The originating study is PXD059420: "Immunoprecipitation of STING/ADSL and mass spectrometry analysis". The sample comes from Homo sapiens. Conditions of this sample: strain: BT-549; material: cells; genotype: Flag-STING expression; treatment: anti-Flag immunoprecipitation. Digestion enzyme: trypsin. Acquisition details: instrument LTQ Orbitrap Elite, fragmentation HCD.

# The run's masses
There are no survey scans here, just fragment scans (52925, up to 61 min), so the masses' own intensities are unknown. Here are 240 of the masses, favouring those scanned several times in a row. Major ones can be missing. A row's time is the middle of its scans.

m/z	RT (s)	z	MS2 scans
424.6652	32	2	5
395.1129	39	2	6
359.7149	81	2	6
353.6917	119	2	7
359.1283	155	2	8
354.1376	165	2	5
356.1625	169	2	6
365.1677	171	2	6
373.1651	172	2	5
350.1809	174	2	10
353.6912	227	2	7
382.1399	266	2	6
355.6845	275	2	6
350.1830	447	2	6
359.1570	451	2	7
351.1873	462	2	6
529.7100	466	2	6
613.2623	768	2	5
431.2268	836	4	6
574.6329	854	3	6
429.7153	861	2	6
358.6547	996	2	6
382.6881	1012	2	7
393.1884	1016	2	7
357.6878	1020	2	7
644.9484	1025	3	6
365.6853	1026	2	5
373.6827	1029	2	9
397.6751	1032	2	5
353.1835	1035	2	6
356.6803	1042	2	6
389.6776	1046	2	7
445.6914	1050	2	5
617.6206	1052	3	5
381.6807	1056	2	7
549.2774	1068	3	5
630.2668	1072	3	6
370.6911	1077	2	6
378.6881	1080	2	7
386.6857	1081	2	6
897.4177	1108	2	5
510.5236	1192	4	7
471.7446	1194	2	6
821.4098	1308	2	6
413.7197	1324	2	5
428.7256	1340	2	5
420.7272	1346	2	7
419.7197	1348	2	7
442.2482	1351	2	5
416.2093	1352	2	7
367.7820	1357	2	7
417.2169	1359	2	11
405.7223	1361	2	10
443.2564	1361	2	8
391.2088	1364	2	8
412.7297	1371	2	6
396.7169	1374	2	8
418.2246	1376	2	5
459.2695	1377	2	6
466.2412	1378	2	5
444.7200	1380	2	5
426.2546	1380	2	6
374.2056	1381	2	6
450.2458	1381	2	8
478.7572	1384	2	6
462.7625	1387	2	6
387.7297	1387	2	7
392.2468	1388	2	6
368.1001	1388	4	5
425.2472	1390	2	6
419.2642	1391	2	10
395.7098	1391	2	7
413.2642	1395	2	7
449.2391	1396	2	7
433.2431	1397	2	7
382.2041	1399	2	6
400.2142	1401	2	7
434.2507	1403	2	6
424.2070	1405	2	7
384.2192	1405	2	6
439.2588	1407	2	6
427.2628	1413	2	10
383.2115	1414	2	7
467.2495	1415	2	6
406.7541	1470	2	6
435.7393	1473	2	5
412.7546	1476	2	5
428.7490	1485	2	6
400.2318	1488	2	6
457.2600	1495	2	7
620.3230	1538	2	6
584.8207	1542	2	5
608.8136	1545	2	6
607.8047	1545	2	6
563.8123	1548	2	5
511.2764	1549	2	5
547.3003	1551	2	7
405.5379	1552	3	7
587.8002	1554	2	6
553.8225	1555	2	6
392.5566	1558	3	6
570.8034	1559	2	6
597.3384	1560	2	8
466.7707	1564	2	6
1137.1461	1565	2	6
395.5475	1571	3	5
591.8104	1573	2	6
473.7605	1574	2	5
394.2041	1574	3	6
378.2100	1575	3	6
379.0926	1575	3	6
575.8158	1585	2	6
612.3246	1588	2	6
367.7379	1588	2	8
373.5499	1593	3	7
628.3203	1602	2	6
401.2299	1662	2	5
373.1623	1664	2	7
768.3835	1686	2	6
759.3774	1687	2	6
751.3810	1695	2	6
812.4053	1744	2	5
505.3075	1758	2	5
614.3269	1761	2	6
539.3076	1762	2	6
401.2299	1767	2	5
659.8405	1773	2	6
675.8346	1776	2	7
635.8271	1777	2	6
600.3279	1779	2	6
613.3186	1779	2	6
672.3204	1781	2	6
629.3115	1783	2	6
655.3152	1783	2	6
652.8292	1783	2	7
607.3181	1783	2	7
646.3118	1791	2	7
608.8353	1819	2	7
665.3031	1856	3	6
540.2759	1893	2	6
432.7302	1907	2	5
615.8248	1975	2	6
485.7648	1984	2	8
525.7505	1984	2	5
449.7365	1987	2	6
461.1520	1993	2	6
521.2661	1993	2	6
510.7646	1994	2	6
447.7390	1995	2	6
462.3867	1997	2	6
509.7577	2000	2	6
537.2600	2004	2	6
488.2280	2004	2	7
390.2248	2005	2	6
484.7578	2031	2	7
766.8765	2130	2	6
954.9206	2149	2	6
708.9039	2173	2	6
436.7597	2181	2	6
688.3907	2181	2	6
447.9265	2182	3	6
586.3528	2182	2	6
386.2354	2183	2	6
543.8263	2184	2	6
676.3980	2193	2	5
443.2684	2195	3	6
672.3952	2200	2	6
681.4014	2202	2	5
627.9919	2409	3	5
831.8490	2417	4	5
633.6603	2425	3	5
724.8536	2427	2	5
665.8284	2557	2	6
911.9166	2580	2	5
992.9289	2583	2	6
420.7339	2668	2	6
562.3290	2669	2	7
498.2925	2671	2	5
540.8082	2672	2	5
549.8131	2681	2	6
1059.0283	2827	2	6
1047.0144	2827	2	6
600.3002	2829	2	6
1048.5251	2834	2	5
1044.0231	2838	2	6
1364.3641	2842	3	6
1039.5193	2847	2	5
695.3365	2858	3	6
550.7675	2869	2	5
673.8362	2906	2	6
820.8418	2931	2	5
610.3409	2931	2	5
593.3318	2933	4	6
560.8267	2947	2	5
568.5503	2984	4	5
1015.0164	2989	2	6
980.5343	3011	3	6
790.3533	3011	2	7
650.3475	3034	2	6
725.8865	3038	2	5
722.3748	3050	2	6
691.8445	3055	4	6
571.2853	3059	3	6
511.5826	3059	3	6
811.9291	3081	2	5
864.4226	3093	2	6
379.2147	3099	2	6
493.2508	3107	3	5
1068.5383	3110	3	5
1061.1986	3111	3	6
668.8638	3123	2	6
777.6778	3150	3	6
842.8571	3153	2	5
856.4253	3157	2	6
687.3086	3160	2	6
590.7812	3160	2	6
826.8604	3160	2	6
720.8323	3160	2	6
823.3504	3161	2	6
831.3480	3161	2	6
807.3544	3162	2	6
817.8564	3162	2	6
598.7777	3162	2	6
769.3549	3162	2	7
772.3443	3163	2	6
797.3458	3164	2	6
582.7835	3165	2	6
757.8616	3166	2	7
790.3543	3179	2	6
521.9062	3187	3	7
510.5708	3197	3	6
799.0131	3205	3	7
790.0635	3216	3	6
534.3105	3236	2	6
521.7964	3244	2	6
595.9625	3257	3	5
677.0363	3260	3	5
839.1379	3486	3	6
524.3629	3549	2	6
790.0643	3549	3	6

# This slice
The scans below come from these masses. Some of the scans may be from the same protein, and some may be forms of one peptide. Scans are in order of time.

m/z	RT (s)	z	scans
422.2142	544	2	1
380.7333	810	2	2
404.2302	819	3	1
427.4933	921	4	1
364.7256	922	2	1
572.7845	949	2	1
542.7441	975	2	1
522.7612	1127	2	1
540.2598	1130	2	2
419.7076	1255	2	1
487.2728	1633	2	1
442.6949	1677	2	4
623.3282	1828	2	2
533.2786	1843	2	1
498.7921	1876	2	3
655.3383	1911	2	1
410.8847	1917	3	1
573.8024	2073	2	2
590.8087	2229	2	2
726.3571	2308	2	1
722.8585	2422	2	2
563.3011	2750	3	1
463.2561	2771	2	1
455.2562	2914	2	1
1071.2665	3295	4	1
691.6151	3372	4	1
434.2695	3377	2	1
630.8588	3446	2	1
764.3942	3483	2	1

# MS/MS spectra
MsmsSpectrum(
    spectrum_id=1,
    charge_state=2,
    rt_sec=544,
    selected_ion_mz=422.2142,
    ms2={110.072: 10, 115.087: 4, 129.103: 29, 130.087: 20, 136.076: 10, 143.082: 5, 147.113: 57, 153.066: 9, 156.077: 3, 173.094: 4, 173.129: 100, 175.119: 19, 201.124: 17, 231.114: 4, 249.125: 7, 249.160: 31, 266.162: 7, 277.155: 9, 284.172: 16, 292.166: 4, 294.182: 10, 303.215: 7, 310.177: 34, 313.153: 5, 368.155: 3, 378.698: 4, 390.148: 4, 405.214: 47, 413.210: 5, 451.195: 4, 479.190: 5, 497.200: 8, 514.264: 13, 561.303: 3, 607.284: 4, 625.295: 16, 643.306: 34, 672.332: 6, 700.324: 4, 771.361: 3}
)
Annotation: 147.113: y(1) +K | 284.172: y(2) +H | 514.264: y(4) +TE | 643.306: y(5) +E | 378.698: y(6)^2 +L | 201.124: b(2) +SL | 129.103: y(1)-H2O | 130.087: y(1)-NH3 | 266.162: y(2)-H2O | 249.125: y(4)-NH3^2 | 625.295: y(5)-H2O | 313.153: y(5)-H2O^2 | 173.129: a(2) | 368.155: internal-TEH | 497.200: internal-ETEH | 110.072: immonium H
Likeliest peptide: SLETEHK
Probability correct: 99%
Source protein: Dolichyl-diphosphooligosaccharide--protein glycosyltransferase subunit 1 (RPN1, P04843)

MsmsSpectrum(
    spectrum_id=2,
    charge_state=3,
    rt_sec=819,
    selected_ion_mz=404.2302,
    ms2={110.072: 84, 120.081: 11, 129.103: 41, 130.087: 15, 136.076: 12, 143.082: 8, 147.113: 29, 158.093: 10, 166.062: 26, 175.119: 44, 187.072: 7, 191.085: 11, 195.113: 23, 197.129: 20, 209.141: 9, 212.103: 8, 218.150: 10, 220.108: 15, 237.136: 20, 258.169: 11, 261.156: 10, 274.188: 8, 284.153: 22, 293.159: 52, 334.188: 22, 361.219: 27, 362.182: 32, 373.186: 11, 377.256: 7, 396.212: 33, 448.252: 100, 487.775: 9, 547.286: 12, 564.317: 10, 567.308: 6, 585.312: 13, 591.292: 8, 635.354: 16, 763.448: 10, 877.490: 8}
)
Annotation: 175.119: y(1) +R | 564.317: y(4) +EFI | 635.354: y(5) +A | 763.448: y(6) +K | 877.490: y(7) +N | 487.775: y(8)^2 +P | 237.136: b(2) +VH | 334.188: b(3) +P | 158.093: y(1)-NH3 | 547.286: y(4)-NH3 | 209.141: a(2) | 110.072: immonium H | 120.081: immonium F
Likeliest peptide: VHPNKAEFIR
Probability correct: 99%
Source protein: ARF GTPase-activating protein GIT2 (GIT2, Q14161)

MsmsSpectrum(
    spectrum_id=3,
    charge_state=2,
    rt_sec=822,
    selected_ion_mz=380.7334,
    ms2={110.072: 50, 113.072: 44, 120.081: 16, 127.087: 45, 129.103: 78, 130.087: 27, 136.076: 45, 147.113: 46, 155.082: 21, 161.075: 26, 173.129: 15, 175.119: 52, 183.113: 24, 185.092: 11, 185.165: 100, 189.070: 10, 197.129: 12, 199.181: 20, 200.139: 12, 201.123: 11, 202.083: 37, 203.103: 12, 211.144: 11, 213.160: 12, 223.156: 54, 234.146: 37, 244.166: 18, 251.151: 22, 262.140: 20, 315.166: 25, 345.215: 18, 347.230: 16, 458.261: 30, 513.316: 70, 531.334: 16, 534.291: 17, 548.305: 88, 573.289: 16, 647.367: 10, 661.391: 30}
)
Annotation: 147.113: y(1) +K | 234.146: y(2) +S | 347.230: y(3) +L | 548.305: y(5) +SN | 661.391: y(6) +I | 213.160: b(2) +VI | 129.103: y(1)-H2O | 130.087: y(1)-NH3 | 185.165: a(2) | 315.166: internal-ISN
Likeliest peptide: VISNLSK
Probability correct: 95%
Source protein: Tuftelin-interacting protein 11 (TFIP11, Q9UBB9)

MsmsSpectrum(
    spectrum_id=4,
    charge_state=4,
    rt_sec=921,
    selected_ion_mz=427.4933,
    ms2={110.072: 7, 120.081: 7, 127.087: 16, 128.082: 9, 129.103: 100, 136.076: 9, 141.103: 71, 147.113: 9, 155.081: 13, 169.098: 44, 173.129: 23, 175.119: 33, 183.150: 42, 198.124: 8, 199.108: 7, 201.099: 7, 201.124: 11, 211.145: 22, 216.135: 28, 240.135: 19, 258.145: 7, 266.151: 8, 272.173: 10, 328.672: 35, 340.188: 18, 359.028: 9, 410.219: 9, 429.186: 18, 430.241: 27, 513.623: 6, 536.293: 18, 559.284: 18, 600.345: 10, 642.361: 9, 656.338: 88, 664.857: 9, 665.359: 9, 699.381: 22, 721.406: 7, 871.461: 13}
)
Annotation: 175.119: y(1) +R | 272.173: y(2) +P | 430.241: y(4) +GT | 559.284: y(5) +E | 656.338: y(6) +P | 328.672: y(6)^2 | 871.461: y(8) +SK | 536.293: y(10)^2 +SI | 600.345: y(11)^2 +K | 664.857: y(12)^2 +E | 721.406: y(13)^2 +I | 513.623: y(14)^3 +P | 169.098: b(2) +PA | 266.151: b(3) +P | 141.103: a(2) | 173.129: internal-SI-CO | 183.150: internal-PI-CO | 198.124: internal-KS-H2O | 199.108: internal-TP | 201.124: internal-SI | 211.145: internal-PI | 216.135: internal-KS | 240.135: internal-EK-H2O | 258.145: internal-EK | 340.188: internal-PIE | 665.359: y(12)^2 isotope
Likeliest peptide: PAPIEKSISKPEGTPR
Probability correct: 99%

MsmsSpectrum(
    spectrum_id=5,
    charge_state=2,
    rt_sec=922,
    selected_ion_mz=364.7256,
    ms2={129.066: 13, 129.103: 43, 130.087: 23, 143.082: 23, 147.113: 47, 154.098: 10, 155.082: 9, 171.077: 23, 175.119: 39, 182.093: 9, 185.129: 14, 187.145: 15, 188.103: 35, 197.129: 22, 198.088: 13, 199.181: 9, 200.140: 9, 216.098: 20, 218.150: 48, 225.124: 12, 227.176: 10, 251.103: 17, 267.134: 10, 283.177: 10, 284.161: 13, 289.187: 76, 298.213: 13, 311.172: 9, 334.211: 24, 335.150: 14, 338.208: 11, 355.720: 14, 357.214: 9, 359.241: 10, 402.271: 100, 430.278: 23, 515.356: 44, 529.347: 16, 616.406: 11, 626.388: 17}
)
Annotation: 175.119: y(1) +R | 359.241: y(3) +LA | 430.278: y(4) +A | 529.347: y(5) +V | 182.093: b(2)-H2O | 355.720: parent-H2O^2
Likeliest peptide: QAVALAR
Probability correct: 85%
Source protein: Antigen peptide transporter 1 (TAP1, Q03518) (or a close relative)

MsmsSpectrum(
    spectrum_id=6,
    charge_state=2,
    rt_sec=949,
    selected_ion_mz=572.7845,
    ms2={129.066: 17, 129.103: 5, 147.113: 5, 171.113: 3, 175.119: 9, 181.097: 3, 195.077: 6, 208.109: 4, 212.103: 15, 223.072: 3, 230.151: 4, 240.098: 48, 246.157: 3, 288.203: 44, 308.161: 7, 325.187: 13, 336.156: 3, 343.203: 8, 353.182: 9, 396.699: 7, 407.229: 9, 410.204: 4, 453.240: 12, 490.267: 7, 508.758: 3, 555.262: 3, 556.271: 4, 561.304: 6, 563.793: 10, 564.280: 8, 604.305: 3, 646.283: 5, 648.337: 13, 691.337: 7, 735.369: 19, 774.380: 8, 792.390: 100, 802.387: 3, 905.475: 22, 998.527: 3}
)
Annotation: 175.119: y(1) +R | 792.390: y(7) | 396.699: y(7)^2 | 905.475: y(8) +L | 453.240: y(8)^2 | 508.758: y(9)^2 +Q[Ammonia-loss] | 240.098: b(2) +QQ[Ammonia-loss] | 353.182: b(3) +L | 774.380: y(7)-H2O | 223.072: b(2)-NH3 | 336.156: b(3)-NH3 | 212.103: a(2) | 325.187: a(3) | 564.280: parent-NH3^2
Likeliest peptide: QQ[Ammonia-loss]LSSEQVSR
Probability correct: 35%
Source protein: RNA-binding protein 28 (RBM28, Q9NW13), if the peptide is right

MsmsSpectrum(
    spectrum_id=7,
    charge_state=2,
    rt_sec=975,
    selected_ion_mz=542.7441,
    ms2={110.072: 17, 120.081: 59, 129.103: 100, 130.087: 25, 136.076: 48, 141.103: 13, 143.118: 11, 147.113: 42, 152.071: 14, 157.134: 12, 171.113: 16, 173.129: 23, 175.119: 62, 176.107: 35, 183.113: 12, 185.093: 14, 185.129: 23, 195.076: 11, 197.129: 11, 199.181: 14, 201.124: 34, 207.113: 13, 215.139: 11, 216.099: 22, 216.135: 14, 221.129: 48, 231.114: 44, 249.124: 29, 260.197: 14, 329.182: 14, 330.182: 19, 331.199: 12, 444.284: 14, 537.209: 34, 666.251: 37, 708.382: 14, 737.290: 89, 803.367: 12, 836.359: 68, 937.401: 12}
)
Annotation: 175.119: y(1) +R | 537.209: y(4) +SC[Carbamidomethyl]D | 666.251: y(5) +E | 737.290: y(6) +A | 836.359: y(7) +V | 937.401: y(8) +T | 249.124: b(2) +FT | 231.114: b(2)-H2O | 330.182: b(3)-H2O | 221.129: a(2) | 143.118: internal-VA-CO | 171.113: internal-VA | 173.129: internal-TV-CO | 183.113: internal-TV-H2O | 201.124: internal-TV | 120.081: immonium F
Likeliest peptide: FTVAESC[Carbamidomethyl]DR
Probability correct: 99%
Source protein: Transducin-like enhancer protein 3 (TLE3, Q04726)

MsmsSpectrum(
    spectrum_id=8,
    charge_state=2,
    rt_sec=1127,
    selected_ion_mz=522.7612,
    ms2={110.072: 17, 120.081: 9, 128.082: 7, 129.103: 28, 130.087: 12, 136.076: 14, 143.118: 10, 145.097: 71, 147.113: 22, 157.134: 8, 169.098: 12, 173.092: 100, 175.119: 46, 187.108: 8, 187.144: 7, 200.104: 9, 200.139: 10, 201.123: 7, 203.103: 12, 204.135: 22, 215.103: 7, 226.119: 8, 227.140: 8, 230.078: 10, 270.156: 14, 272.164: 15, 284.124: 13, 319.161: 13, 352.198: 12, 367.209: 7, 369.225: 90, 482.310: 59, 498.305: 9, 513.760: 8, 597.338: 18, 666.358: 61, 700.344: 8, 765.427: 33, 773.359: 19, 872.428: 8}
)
Annotation: no assignments
Likeliest peptide: no peptide assigned

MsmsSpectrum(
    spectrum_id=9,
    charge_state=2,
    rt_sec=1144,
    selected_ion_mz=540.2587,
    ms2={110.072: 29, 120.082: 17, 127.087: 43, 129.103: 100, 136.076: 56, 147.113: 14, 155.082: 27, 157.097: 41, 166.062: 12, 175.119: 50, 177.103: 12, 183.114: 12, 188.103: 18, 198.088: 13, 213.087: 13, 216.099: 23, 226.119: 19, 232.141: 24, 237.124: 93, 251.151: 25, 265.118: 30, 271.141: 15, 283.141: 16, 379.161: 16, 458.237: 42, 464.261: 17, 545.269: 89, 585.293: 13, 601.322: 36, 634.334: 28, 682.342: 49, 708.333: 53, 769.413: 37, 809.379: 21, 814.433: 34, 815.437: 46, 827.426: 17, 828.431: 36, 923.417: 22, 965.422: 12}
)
Annotation: no assignments
Likeliest peptide: not identified

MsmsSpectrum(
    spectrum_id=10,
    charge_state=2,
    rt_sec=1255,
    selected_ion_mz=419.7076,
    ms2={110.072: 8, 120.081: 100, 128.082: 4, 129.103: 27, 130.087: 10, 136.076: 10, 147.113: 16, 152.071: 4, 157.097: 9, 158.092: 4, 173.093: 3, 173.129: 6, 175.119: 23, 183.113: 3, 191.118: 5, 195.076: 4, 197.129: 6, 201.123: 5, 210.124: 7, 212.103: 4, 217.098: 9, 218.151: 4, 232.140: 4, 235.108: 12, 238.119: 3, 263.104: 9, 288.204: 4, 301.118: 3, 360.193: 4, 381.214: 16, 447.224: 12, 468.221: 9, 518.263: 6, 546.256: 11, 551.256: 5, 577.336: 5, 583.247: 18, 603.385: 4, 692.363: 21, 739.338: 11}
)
Annotation: 175.119: y(1) +R | 739.338: y(7) | 157.097: b(2) +VG | 158.092: y(1)-NH3 | 210.124: b(3)-H2O | 129.103: a(2) | 136.076: immonium Y
Likeliest peptide: VGAYGSER
Probability correct: 45%
Source protein: Tuftelin-interacting protein 11 (TFIP11, Q9UBB9), if the peptide is right

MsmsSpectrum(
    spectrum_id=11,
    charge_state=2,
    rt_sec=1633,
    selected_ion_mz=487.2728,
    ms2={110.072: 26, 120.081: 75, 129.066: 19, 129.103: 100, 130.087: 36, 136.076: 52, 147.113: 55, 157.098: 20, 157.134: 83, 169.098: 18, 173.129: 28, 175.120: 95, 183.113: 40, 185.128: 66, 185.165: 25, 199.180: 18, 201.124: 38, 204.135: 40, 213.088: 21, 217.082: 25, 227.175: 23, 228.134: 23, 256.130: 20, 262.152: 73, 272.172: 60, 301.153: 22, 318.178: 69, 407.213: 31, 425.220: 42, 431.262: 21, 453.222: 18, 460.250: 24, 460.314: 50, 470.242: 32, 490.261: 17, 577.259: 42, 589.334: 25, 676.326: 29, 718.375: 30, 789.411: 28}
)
Annotation: 175.120: y(1) +R | 577.259: y(5) | 676.326: y(6) +V | 789.411: y(7) +L | 185.128: b(2) +LA | 157.134: a(2)
Likeliest peptide: LALVTDADR
Probability correct: 99%
Source protein: Mechanosensitive cation channel TMEM63B (TMEM63B, Q5T3F8)

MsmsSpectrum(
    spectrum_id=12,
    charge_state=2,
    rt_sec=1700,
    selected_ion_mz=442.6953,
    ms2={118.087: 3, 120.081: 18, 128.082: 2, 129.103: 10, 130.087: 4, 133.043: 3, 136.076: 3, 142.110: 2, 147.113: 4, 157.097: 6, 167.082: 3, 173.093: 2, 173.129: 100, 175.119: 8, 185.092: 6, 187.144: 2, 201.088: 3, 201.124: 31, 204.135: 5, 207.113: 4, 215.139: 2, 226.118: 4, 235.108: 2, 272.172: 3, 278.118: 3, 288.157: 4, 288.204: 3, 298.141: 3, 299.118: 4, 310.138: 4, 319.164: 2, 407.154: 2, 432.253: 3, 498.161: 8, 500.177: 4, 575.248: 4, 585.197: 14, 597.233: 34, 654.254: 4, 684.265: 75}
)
Annotation: 118.087: y(1) +V | 278.118: y(2) +C[Carbamidomethyl] | 500.177: y(4) +AE[Cation:Na] | 597.233: y(5) +P | 684.265: y(6) +S | 201.124: b(2) +SL | 288.157: b(3) +S | 173.129: a(2) | 157.097: internal-SP-CO | 167.082: internal-SP-H2O | 185.092: internal-SP | 407.154: internal-SPAE[Cation:Na] | 133.043: immonium C(cam)
Likeliest peptide: SLSPAEC[Carbamidomethyl]V + a sodium ion in place of a proton (+21.982 Da) (site open)
Probability correct: 90%

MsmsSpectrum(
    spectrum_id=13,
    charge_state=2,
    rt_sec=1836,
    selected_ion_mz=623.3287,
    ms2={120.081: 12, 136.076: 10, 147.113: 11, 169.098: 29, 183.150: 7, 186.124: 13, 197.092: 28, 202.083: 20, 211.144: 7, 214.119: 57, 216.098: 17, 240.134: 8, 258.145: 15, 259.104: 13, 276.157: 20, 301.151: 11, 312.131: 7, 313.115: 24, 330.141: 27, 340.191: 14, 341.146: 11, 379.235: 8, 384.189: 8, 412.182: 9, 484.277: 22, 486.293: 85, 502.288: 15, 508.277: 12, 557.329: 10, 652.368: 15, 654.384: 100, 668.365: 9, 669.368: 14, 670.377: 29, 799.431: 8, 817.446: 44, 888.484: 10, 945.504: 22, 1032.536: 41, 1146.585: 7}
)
Annotation: 147.113: y(1) +K | 276.157: y(2) +E | 486.293: y(4) +PI | 557.329: y(5) +A | 670.377: y(6) +P[Oxidation] | 817.446: y(7) +F | 888.484: y(8) +A | 945.504: y(9) +G | 1032.536: y(10) +S | 1146.585: y(11) +N | 214.119: b(2) +VN | 301.151: b(3) +S | 258.145: y(2)-H2O | 652.368: y(6)-H2O | 799.431: y(7)-H2O | 197.092: b(2)-NH3 | 341.146: b(4)-NH3 | 412.182: b(5)-NH3 | 186.124: a(2) | 169.098: internal-AP | 183.150: internal-PI-CO | 202.083: internal-NS | 211.144: internal-PI | 216.098: internal-SGA | 259.104: internal-NSG | 330.141: internal-NSGA | 120.081: immonium F
Likeliest peptide: VNSGAFP[Oxidation]APIEK
Probability correct: 65%

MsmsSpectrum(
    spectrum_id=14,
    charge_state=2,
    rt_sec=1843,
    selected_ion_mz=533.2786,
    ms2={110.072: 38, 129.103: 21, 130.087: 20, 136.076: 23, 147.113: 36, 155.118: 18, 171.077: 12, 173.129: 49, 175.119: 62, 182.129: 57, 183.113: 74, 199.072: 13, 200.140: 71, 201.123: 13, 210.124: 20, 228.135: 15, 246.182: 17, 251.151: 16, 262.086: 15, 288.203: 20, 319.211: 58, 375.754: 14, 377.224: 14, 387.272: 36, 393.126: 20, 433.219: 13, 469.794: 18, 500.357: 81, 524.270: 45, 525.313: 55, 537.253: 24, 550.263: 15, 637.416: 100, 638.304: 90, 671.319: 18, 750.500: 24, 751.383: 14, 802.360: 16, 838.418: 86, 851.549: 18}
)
Annotation: 147.113: y(1) +K | 246.182: y(2) +V | 377.224: y(3) +M | 537.253: y(4) +C[Carbamidomethyl] | 638.304: y(5) +T | 751.383: y(6) +I | 838.418: y(7) +S | 228.135: b(2) +QV | 129.103: y(1)-H2O | 130.087: y(1)-NH3 | 210.124: b(2)-H2O | 671.319: b(6)-H2O | 802.360: b(7)-H2O | 200.140: a(2) | 524.270: parent-H2O^2 | 393.126: internal-TC[Carbamidomethyl]M
Likeliest peptide: QVSITC[Carbamidomethyl]MVK
Probability correct: 99%

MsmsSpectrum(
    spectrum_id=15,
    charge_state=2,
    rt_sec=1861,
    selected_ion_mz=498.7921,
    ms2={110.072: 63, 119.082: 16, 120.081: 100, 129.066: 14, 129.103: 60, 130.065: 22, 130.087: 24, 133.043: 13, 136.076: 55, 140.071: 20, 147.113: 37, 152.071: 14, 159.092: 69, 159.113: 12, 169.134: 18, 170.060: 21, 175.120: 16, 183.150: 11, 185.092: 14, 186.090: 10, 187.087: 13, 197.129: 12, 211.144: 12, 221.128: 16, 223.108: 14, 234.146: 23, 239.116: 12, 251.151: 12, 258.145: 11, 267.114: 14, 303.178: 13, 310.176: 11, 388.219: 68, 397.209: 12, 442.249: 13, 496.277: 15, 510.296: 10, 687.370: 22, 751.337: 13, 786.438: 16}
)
Annotation: 147.113: y(1) +K | 388.219: y(4) +P[Oxidation]GA | 687.370: y(7) +ALD | 786.438: y(8) +V | 442.249: y(9)^2 +P | 211.144: b(2) +LP | 129.103: y(1)-H2O | 130.087: y(1)-NH3 | 258.145: y(3)-NH3 | 183.150: a(2) | 496.277: internal-PVALD
Likeliest peptide: LPVALDP[Oxidation]GAK
Probability correct: 70%
Source protein: Dolichyl-diphosphooligosaccharide--protein glycosyltransferase subunit 1 (RPN1, P04843), if the peptide is right

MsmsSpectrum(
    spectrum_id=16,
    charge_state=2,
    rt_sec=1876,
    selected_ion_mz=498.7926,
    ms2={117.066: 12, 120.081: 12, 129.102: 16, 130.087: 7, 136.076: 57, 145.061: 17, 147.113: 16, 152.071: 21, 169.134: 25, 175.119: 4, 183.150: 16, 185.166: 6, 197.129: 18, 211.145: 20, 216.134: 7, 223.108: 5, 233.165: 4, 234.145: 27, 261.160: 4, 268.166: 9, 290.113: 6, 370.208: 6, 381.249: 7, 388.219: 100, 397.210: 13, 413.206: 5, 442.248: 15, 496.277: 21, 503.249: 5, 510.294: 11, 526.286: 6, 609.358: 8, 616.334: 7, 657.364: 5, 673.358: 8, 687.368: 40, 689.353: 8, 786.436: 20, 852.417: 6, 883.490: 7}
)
Annotation: 147.113: y(1) +K | 388.219: y(4) +P[Oxidation]GA | 503.249: y(5) +D | 616.334: y(6) +L | 687.368: y(7) +A | 786.436: y(8) +V | 883.490: y(9) +P | 442.248: y(9)^2 | 211.145: b(2) +LP | 381.249: b(4) +VA | 609.358: b(6) +LD | 129.102: y(1)-H2O | 130.087: y(1)-NH3 | 370.208: y(4)-H2O | 183.150: a(2) | 169.134: internal-PV-CO | 197.129: internal-PV | 268.166: internal-PVA | 413.206: internal-ALDP[Oxidation] | 496.277: internal-PVALD
Likeliest peptide: LPVALDP[Oxidation]GAK
Probability correct: 55%
Source protein: Dolichyl-diphosphooligosaccharide--protein glycosyltransferase subunit 1 (RPN1, P04843), if the peptide is right

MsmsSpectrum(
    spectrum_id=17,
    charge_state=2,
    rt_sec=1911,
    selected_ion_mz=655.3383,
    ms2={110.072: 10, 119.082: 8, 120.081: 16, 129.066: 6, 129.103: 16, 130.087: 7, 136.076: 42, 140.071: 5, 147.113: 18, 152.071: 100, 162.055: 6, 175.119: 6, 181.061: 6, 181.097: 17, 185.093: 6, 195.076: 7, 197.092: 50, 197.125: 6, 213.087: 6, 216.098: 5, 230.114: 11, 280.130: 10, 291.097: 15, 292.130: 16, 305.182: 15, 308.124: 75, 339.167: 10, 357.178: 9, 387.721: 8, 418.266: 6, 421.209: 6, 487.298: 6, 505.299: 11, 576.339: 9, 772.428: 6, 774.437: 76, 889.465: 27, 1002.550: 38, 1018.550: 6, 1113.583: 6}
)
Annotation: no assignments
Likeliest peptide: no confident match

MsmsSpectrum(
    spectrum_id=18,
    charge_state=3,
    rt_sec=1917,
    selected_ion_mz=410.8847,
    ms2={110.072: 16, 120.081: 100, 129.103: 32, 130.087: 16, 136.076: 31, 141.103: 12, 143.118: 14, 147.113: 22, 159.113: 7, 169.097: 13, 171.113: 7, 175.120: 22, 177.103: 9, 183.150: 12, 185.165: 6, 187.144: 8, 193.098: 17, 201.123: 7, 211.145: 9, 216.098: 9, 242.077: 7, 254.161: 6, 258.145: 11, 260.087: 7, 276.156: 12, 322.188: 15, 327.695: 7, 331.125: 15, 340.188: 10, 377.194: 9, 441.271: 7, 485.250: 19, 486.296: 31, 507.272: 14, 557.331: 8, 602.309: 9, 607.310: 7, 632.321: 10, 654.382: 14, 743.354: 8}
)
Annotation: 147.113: y(1) +K | 276.156: y(2) +E | 486.296: y(4) +PI | 557.331: y(5) +A | 654.382: y(6) +P | 327.695: y(6)^2 | 129.103: y(1)-H2O | 130.087: y(1)-NH3 | 258.145: y(2)-H2O | 216.098: internal-SGA | 242.077: internal-N[Deamidated]SG-H2O | 260.087: internal-N[Deamidated]SG | 331.125: internal-N[Deamidated]SGA | 340.188: internal-PIE | 120.081: immonium F
Likeliest peptide: VN[Deamidated]SGAFPAPIEK
Probability correct: 85%

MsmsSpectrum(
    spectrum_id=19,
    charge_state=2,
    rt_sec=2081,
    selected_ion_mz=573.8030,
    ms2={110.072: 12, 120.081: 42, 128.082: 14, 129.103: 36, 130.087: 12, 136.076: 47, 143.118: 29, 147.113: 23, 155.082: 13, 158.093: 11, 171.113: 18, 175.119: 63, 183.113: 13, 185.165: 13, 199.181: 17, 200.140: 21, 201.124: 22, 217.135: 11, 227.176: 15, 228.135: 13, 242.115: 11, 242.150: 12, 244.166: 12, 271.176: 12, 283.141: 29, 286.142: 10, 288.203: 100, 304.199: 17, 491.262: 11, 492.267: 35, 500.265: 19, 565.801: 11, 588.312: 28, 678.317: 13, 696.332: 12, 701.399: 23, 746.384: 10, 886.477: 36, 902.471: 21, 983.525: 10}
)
Annotation: 175.119: y(1) +R | 288.203: y(2) +L | 588.312: y(5) +NAD | 701.399: y(6) +L | 886.477: y(8) +GQ | 500.265: y(9)^2 +P[Oxidation] | 158.093: y(1)-NH3 | 271.176: y(2)-NH3 | 491.262: y(9)-H2O^2 | 200.140: internal-LN-CO | 228.135: internal-LN | 242.150: internal-QL | 120.081: immonium F
Likeliest peptide: FP[Oxidation]GQLNADLR
Probability correct: 60%
Source protein: Tubulin beta chain (TUBB, P07437) (or a close relative), if the peptide is right

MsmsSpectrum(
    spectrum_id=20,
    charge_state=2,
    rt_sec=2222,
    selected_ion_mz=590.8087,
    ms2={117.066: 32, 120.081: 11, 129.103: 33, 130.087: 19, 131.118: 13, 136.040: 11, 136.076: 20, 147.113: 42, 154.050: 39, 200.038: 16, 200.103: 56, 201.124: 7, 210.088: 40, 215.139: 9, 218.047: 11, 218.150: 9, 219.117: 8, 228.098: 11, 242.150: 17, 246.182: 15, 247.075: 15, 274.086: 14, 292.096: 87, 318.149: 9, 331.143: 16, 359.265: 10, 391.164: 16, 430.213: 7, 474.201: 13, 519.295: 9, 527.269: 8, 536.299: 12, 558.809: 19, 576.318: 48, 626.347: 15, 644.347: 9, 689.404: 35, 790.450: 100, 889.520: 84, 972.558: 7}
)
Annotation: 147.113: y(1) +K | 246.182: y(2) +V | 359.265: y(3) +L | 519.295: y(4) +C[Carbamidomethyl] | 576.318: y(5) +G | 689.404: y(6) +L | 790.450: y(7) +T | 391.164: b(4) | 129.103: y(1)-H2O | 130.087: y(1)-NH3 | 474.201: b(5)-H2O | 331.143: internal-LGC[Carbamidomethyl] | 430.213: internal-GC[Carbamidomethyl]LV
Likeliest peptide: TASMTLGC[Carbamidomethyl]LVK
Probability correct: 99%

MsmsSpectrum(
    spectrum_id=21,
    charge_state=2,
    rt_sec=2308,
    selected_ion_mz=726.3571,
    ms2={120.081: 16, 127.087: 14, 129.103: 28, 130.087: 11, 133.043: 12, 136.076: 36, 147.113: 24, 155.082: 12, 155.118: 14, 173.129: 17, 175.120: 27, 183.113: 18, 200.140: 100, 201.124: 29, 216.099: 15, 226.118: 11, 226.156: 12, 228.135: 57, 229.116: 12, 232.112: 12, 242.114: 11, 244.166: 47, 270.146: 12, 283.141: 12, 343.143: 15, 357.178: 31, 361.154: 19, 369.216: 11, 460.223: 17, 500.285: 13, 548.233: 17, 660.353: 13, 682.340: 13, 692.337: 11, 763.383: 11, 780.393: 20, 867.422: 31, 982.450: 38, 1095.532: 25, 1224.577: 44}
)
Annotation: 175.120: y(1) +R | 780.393: y(6) | 867.422: y(7) +S | 982.450: y(8) +D | 1095.532: y(9) +I | 1224.577: y(10) +E | 228.135: b(2) +NI | 357.178: b(3) +E | 200.140: a(2) | 173.129: internal-IS-CO | 183.113: internal-IS-H2O | 201.124: internal-IS | 136.076: immonium Y
Likeliest peptide: NIEIDSP[Oxidation]YEISR
Probability correct: 70%
Source protein: Dolichyl-diphosphooligosaccharide--protein glycosyltransferase subunit 1 (RPN1, P04843), if the peptide is right

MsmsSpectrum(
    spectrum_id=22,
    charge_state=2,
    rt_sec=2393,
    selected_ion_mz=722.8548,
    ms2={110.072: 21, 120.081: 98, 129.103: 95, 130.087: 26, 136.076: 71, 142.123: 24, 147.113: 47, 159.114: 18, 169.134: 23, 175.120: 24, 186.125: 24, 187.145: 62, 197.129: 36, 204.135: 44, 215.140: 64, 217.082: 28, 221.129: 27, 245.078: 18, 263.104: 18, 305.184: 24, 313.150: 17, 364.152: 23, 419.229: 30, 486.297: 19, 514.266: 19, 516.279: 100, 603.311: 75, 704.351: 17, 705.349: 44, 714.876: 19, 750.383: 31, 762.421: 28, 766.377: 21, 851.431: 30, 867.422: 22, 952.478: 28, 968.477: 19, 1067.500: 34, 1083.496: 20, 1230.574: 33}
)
Annotation: no assignments
Likeliest peptide: no reliable match

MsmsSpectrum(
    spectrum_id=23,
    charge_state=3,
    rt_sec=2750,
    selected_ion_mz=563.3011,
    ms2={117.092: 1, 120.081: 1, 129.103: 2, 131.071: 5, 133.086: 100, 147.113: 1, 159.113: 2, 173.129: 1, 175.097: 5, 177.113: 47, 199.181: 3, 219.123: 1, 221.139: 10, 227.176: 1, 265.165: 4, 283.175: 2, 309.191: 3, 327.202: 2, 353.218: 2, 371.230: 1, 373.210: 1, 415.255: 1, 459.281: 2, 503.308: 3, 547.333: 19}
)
Annotation: no assignments
Likeliest peptide: no peptide assigned

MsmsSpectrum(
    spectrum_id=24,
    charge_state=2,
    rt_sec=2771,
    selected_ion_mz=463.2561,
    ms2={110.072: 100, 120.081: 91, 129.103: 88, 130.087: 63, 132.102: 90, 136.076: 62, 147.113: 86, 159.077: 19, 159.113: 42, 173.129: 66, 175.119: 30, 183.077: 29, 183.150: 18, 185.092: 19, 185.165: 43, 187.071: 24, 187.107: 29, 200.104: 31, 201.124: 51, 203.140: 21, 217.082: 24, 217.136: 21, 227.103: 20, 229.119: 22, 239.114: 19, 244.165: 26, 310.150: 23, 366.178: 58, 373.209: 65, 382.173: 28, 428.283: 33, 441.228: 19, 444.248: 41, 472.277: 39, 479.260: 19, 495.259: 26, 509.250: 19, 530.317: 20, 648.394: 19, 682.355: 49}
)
Annotation: 132.102: y(1) +L | 203.140: y(2) +A | 229.119: b(2) +ID | 382.173: b(3) +H[Oxidation] | 495.259: b(4) +I | 201.124: a(2) | 110.072: immonium H
Likeliest peptide: IDH[Oxidation]ILDAL
Probability correct: 60%
Source protein: Dolichyl-diphosphooligosaccharide--protein glycosyltransferase subunit 1 (RPN1, P04843), if the peptide is right

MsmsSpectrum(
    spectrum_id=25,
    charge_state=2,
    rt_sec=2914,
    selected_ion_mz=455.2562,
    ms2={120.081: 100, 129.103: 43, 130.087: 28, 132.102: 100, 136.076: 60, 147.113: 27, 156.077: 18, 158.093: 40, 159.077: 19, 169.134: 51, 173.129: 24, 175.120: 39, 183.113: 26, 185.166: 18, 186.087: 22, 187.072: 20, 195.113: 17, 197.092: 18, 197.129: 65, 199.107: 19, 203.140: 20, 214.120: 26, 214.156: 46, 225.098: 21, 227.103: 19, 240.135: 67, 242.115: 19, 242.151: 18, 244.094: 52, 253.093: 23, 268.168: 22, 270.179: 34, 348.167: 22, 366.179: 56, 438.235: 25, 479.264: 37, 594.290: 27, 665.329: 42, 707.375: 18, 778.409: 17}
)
Annotation: 132.102: y(1) +L | 203.140: y(2) +A | 366.179: b(3) +IDH | 479.264: b(4) +I | 240.135: b(4)^2 | 707.375: b(6) +LD | 778.409: b(7) +A | 348.167: b(3)-H2O
Likeliest peptide: IDHILDAL
Probability correct: 95%
Source protein: Dolichyl-diphosphooligosaccharide--protein glycosyltransferase subunit 1 (RPN1, P04843)

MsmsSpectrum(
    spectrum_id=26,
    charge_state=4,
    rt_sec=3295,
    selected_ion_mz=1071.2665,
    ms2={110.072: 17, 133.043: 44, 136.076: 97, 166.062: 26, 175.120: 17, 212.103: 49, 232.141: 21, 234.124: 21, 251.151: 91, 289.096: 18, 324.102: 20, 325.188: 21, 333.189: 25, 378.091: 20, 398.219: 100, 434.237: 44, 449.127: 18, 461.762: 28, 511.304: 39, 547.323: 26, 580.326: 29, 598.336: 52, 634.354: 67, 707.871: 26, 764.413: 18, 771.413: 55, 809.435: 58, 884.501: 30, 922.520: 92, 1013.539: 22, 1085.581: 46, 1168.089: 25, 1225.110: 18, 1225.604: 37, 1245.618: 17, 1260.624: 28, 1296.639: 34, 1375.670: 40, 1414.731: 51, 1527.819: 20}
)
Annotation: no assignments
Likeliest peptide: unassigned

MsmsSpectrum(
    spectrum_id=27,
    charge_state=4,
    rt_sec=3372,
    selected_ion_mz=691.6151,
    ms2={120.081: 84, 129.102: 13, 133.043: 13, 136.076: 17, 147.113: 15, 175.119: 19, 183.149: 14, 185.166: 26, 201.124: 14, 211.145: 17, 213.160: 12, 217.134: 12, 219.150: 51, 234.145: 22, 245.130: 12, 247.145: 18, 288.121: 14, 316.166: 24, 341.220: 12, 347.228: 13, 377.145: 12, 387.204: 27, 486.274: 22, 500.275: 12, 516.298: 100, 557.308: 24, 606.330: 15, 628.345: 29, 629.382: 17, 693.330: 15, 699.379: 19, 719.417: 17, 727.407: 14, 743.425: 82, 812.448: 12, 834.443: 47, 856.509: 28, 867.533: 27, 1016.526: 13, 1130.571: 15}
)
Annotation: 147.113: y(1) +K | 234.145: y(2) +S | 347.228: y(3) +I | 606.330: y(5) +C[Carbamidomethyl]V | 719.417: y(6) +L | 834.443: y(7) +D | 213.160: b(2) +LV | 500.275: b(5) +SEA | 812.448: b(9) | 129.102: y(1)-H2O | 185.166: a(2) | 288.121: internal-SEA | 377.145: internal-FND | 486.274: internal-LC[Carbamidomethyl]VI | 120.081: immonium F | 133.043: immonium C(cam)
Likeliest peptide: LVSEAIAAGIFNDLGSGSNIDLC[Carbamidomethyl]VISK
Probability correct: 90%
Source protein: Proteasome subunit beta type-7 (PSMB7, Q99436)

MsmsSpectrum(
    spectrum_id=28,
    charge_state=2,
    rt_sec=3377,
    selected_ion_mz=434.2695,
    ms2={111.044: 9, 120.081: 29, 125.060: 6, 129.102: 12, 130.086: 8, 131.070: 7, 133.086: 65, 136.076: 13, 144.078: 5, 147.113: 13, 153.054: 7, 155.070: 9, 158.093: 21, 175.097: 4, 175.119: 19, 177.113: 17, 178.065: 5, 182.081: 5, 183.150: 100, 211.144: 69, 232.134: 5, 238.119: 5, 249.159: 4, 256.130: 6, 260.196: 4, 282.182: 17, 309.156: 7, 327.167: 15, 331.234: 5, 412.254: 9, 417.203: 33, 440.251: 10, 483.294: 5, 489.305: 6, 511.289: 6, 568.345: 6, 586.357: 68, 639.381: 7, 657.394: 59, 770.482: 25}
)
Annotation: 147.113: y(1) +K | 260.196: y(2) +L | 331.234: y(3) +A | 489.305: y(5) +GT | 586.357: y(6) +P | 657.394: y(7) +A | 770.482: y(8) +L | 211.144: b(2) +PL | 282.182: b(3) +A | 129.102: y(1)-H2O | 130.086: y(1)-NH3 | 568.345: y(6)-H2O | 639.381: y(7)-H2O | 183.150: a(2) | 238.119: internal-PGT-H2O | 256.130: internal-PGT | 327.167: internal-APGT | 440.251: internal-PGTAL
Likeliest peptide: PLAPGTALK
Probability correct: 99%

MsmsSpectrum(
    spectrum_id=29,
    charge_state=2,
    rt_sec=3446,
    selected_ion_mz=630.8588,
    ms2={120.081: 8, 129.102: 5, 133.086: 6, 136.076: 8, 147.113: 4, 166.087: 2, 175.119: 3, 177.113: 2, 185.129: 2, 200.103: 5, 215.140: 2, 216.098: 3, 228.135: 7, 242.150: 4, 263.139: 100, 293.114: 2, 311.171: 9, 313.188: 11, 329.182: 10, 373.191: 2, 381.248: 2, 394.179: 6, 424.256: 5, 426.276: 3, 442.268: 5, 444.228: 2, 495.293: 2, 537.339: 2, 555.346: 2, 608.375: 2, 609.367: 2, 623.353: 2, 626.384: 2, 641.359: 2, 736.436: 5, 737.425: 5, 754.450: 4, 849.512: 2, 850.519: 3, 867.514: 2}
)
Annotation: 166.087: y(1) +F | 263.139: y(2) +P | 394.179: y(3) +M | 228.135: b(2) +LN | 329.182: b(3) +T | 442.268: b(4) +I | 555.346: b(5) +L | 626.384: b(6) +A | 754.450: b(7) +Q | 311.171: b(3)-H2O | 424.256: b(4)-H2O | 537.339: b(5)-H2O | 608.375: b(6)-H2O | 609.367: b(6)-NH3 | 736.436: b(7)-H2O | 737.425: b(7)-NH3 | 849.512: b(8)-H2O | 850.519: b(8)-NH3 | 185.129: internal-LA | 200.103: internal-AQ | 215.140: internal-TI | 216.098: internal-NT | 242.150: internal-QI | 313.188: internal-LAQ | 373.191: internal-QIM | 444.228: internal-AQIM | 120.081: immonium F
Likeliest peptide: LNTILAQIMPF
Probability correct: 99%
Source protein: Transducin-like enhancer protein 3 (TLE3, Q04726)

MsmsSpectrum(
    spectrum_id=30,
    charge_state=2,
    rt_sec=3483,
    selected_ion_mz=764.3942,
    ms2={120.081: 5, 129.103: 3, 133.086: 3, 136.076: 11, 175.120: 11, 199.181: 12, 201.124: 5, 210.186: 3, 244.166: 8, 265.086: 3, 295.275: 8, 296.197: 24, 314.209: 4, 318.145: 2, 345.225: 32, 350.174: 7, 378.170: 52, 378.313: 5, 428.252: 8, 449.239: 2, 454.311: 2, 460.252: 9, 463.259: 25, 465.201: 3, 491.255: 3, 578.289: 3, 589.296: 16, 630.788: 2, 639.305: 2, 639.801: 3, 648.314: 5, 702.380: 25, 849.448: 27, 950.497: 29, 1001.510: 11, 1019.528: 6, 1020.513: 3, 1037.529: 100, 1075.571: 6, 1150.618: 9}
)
Annotation: 175.120: y(1) +R | 345.225: y(3) +GI | 460.252: y(4) +D | 589.296: y(5) +E | 702.380: y(6) +L | 849.448: y(7) +F | 950.497: y(8) +T | 1037.529: y(9) +S | 1150.618: y(10) +I | 265.086: b(2) +LC[Trioxidation] | 378.170: b(3) +L | 491.255: b(4) +I | 578.289: b(5) +S | 1019.528: y(9)-H2O | 350.174: a(3) | 463.259: a(4) | 201.124: internal-IS | 296.197: internal-LIS-H2O | 314.209: internal-LIS | 449.239: internal-ISTF | 465.201: internal-C[Trioxidation]LIS | 120.081: immonium F
Likeliest peptide: LC[Trioxidation]LISTFLEDGIR
Probability correct: 90%
Source protein: Surfeit locus protein 4 (SURF4, O15260)

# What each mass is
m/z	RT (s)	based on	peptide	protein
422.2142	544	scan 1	SLETEHK	RPN1
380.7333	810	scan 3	VISNLSK	TFIP11
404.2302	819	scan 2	VHPNKAEFIR	GIT2
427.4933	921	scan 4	PAPIEKSISKPEGTPR	-
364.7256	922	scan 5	QAVALAR	TAP1 (or a close relative)
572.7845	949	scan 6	QQ[Ammonia-loss]LSSEQVSR (only a guess)	RBM28, if the peptide is right
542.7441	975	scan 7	FTVAESC[Carbamidomethyl]DR	TLE3
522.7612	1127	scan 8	no label	-
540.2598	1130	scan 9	no label	-
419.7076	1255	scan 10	VGAYGSER (only a guess)	TFIP11, if the peptide is right
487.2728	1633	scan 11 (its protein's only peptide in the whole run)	LALVTDADR	TMEM63B (rests on one peptide)
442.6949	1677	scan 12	SLSPAEC[Carbamidomethyl]V with a sodium ion in place of a proton (+21.982 Da) (unlocalised)	-
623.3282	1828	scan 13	VNSGAFP[Oxidation]APIEK (uncertain)	-
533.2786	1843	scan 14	QVSITC[Carbamidomethyl]MVK	-
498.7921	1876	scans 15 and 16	LPVALDP[Oxidation]GAK (uncertain)	RPN1, if the peptide is right
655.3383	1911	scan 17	no label	-
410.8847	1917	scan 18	VN[Deamidated]SGAFPAPIEK	-
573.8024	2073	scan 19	FP[Oxidation]GQLNADLR (uncertain)	TUBB (or a close relative), if the peptide is right
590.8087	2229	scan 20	TASMTLGC[Carbamidomethyl]LVK	-
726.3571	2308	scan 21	NIEIDSP[Oxidation]YEISR (uncertain)	RPN1, if the peptide is right
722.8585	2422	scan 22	no label	-
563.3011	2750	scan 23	no label	-
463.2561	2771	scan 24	IDH[Oxidation]ILDAL (uncertain)	RPN1, if the peptide is right
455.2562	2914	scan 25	IDHILDAL	RPN1
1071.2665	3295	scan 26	no label	-
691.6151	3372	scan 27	LVSEAIAAGIFNDLGSGSNIDLC[Carbamidomethyl]VISK	PSMB7
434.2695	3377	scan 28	PLAPGTALK	-
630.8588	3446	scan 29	LNTILAQIMPF	TLE3
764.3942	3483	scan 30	LC[Trioxidation]LISTFLEDGIR	SURF4

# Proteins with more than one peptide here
- Scans 1 and 25: 2 peptides of Dolichyl-diphosphooligosaccharide--protein glycosyltransferase subunit 1 (RPN1, P04843). These scans cover residues 518-524 and 600-607 of its 607 residues. Scans 15, 16, 21 and 24 may belong here too.
- Scans 7 and 29: 2 peptides of Transducin-like enhancer protein 3 (TLE3, Q04726). These scans cover residues 20-28 and 85-95 of its 772 residues.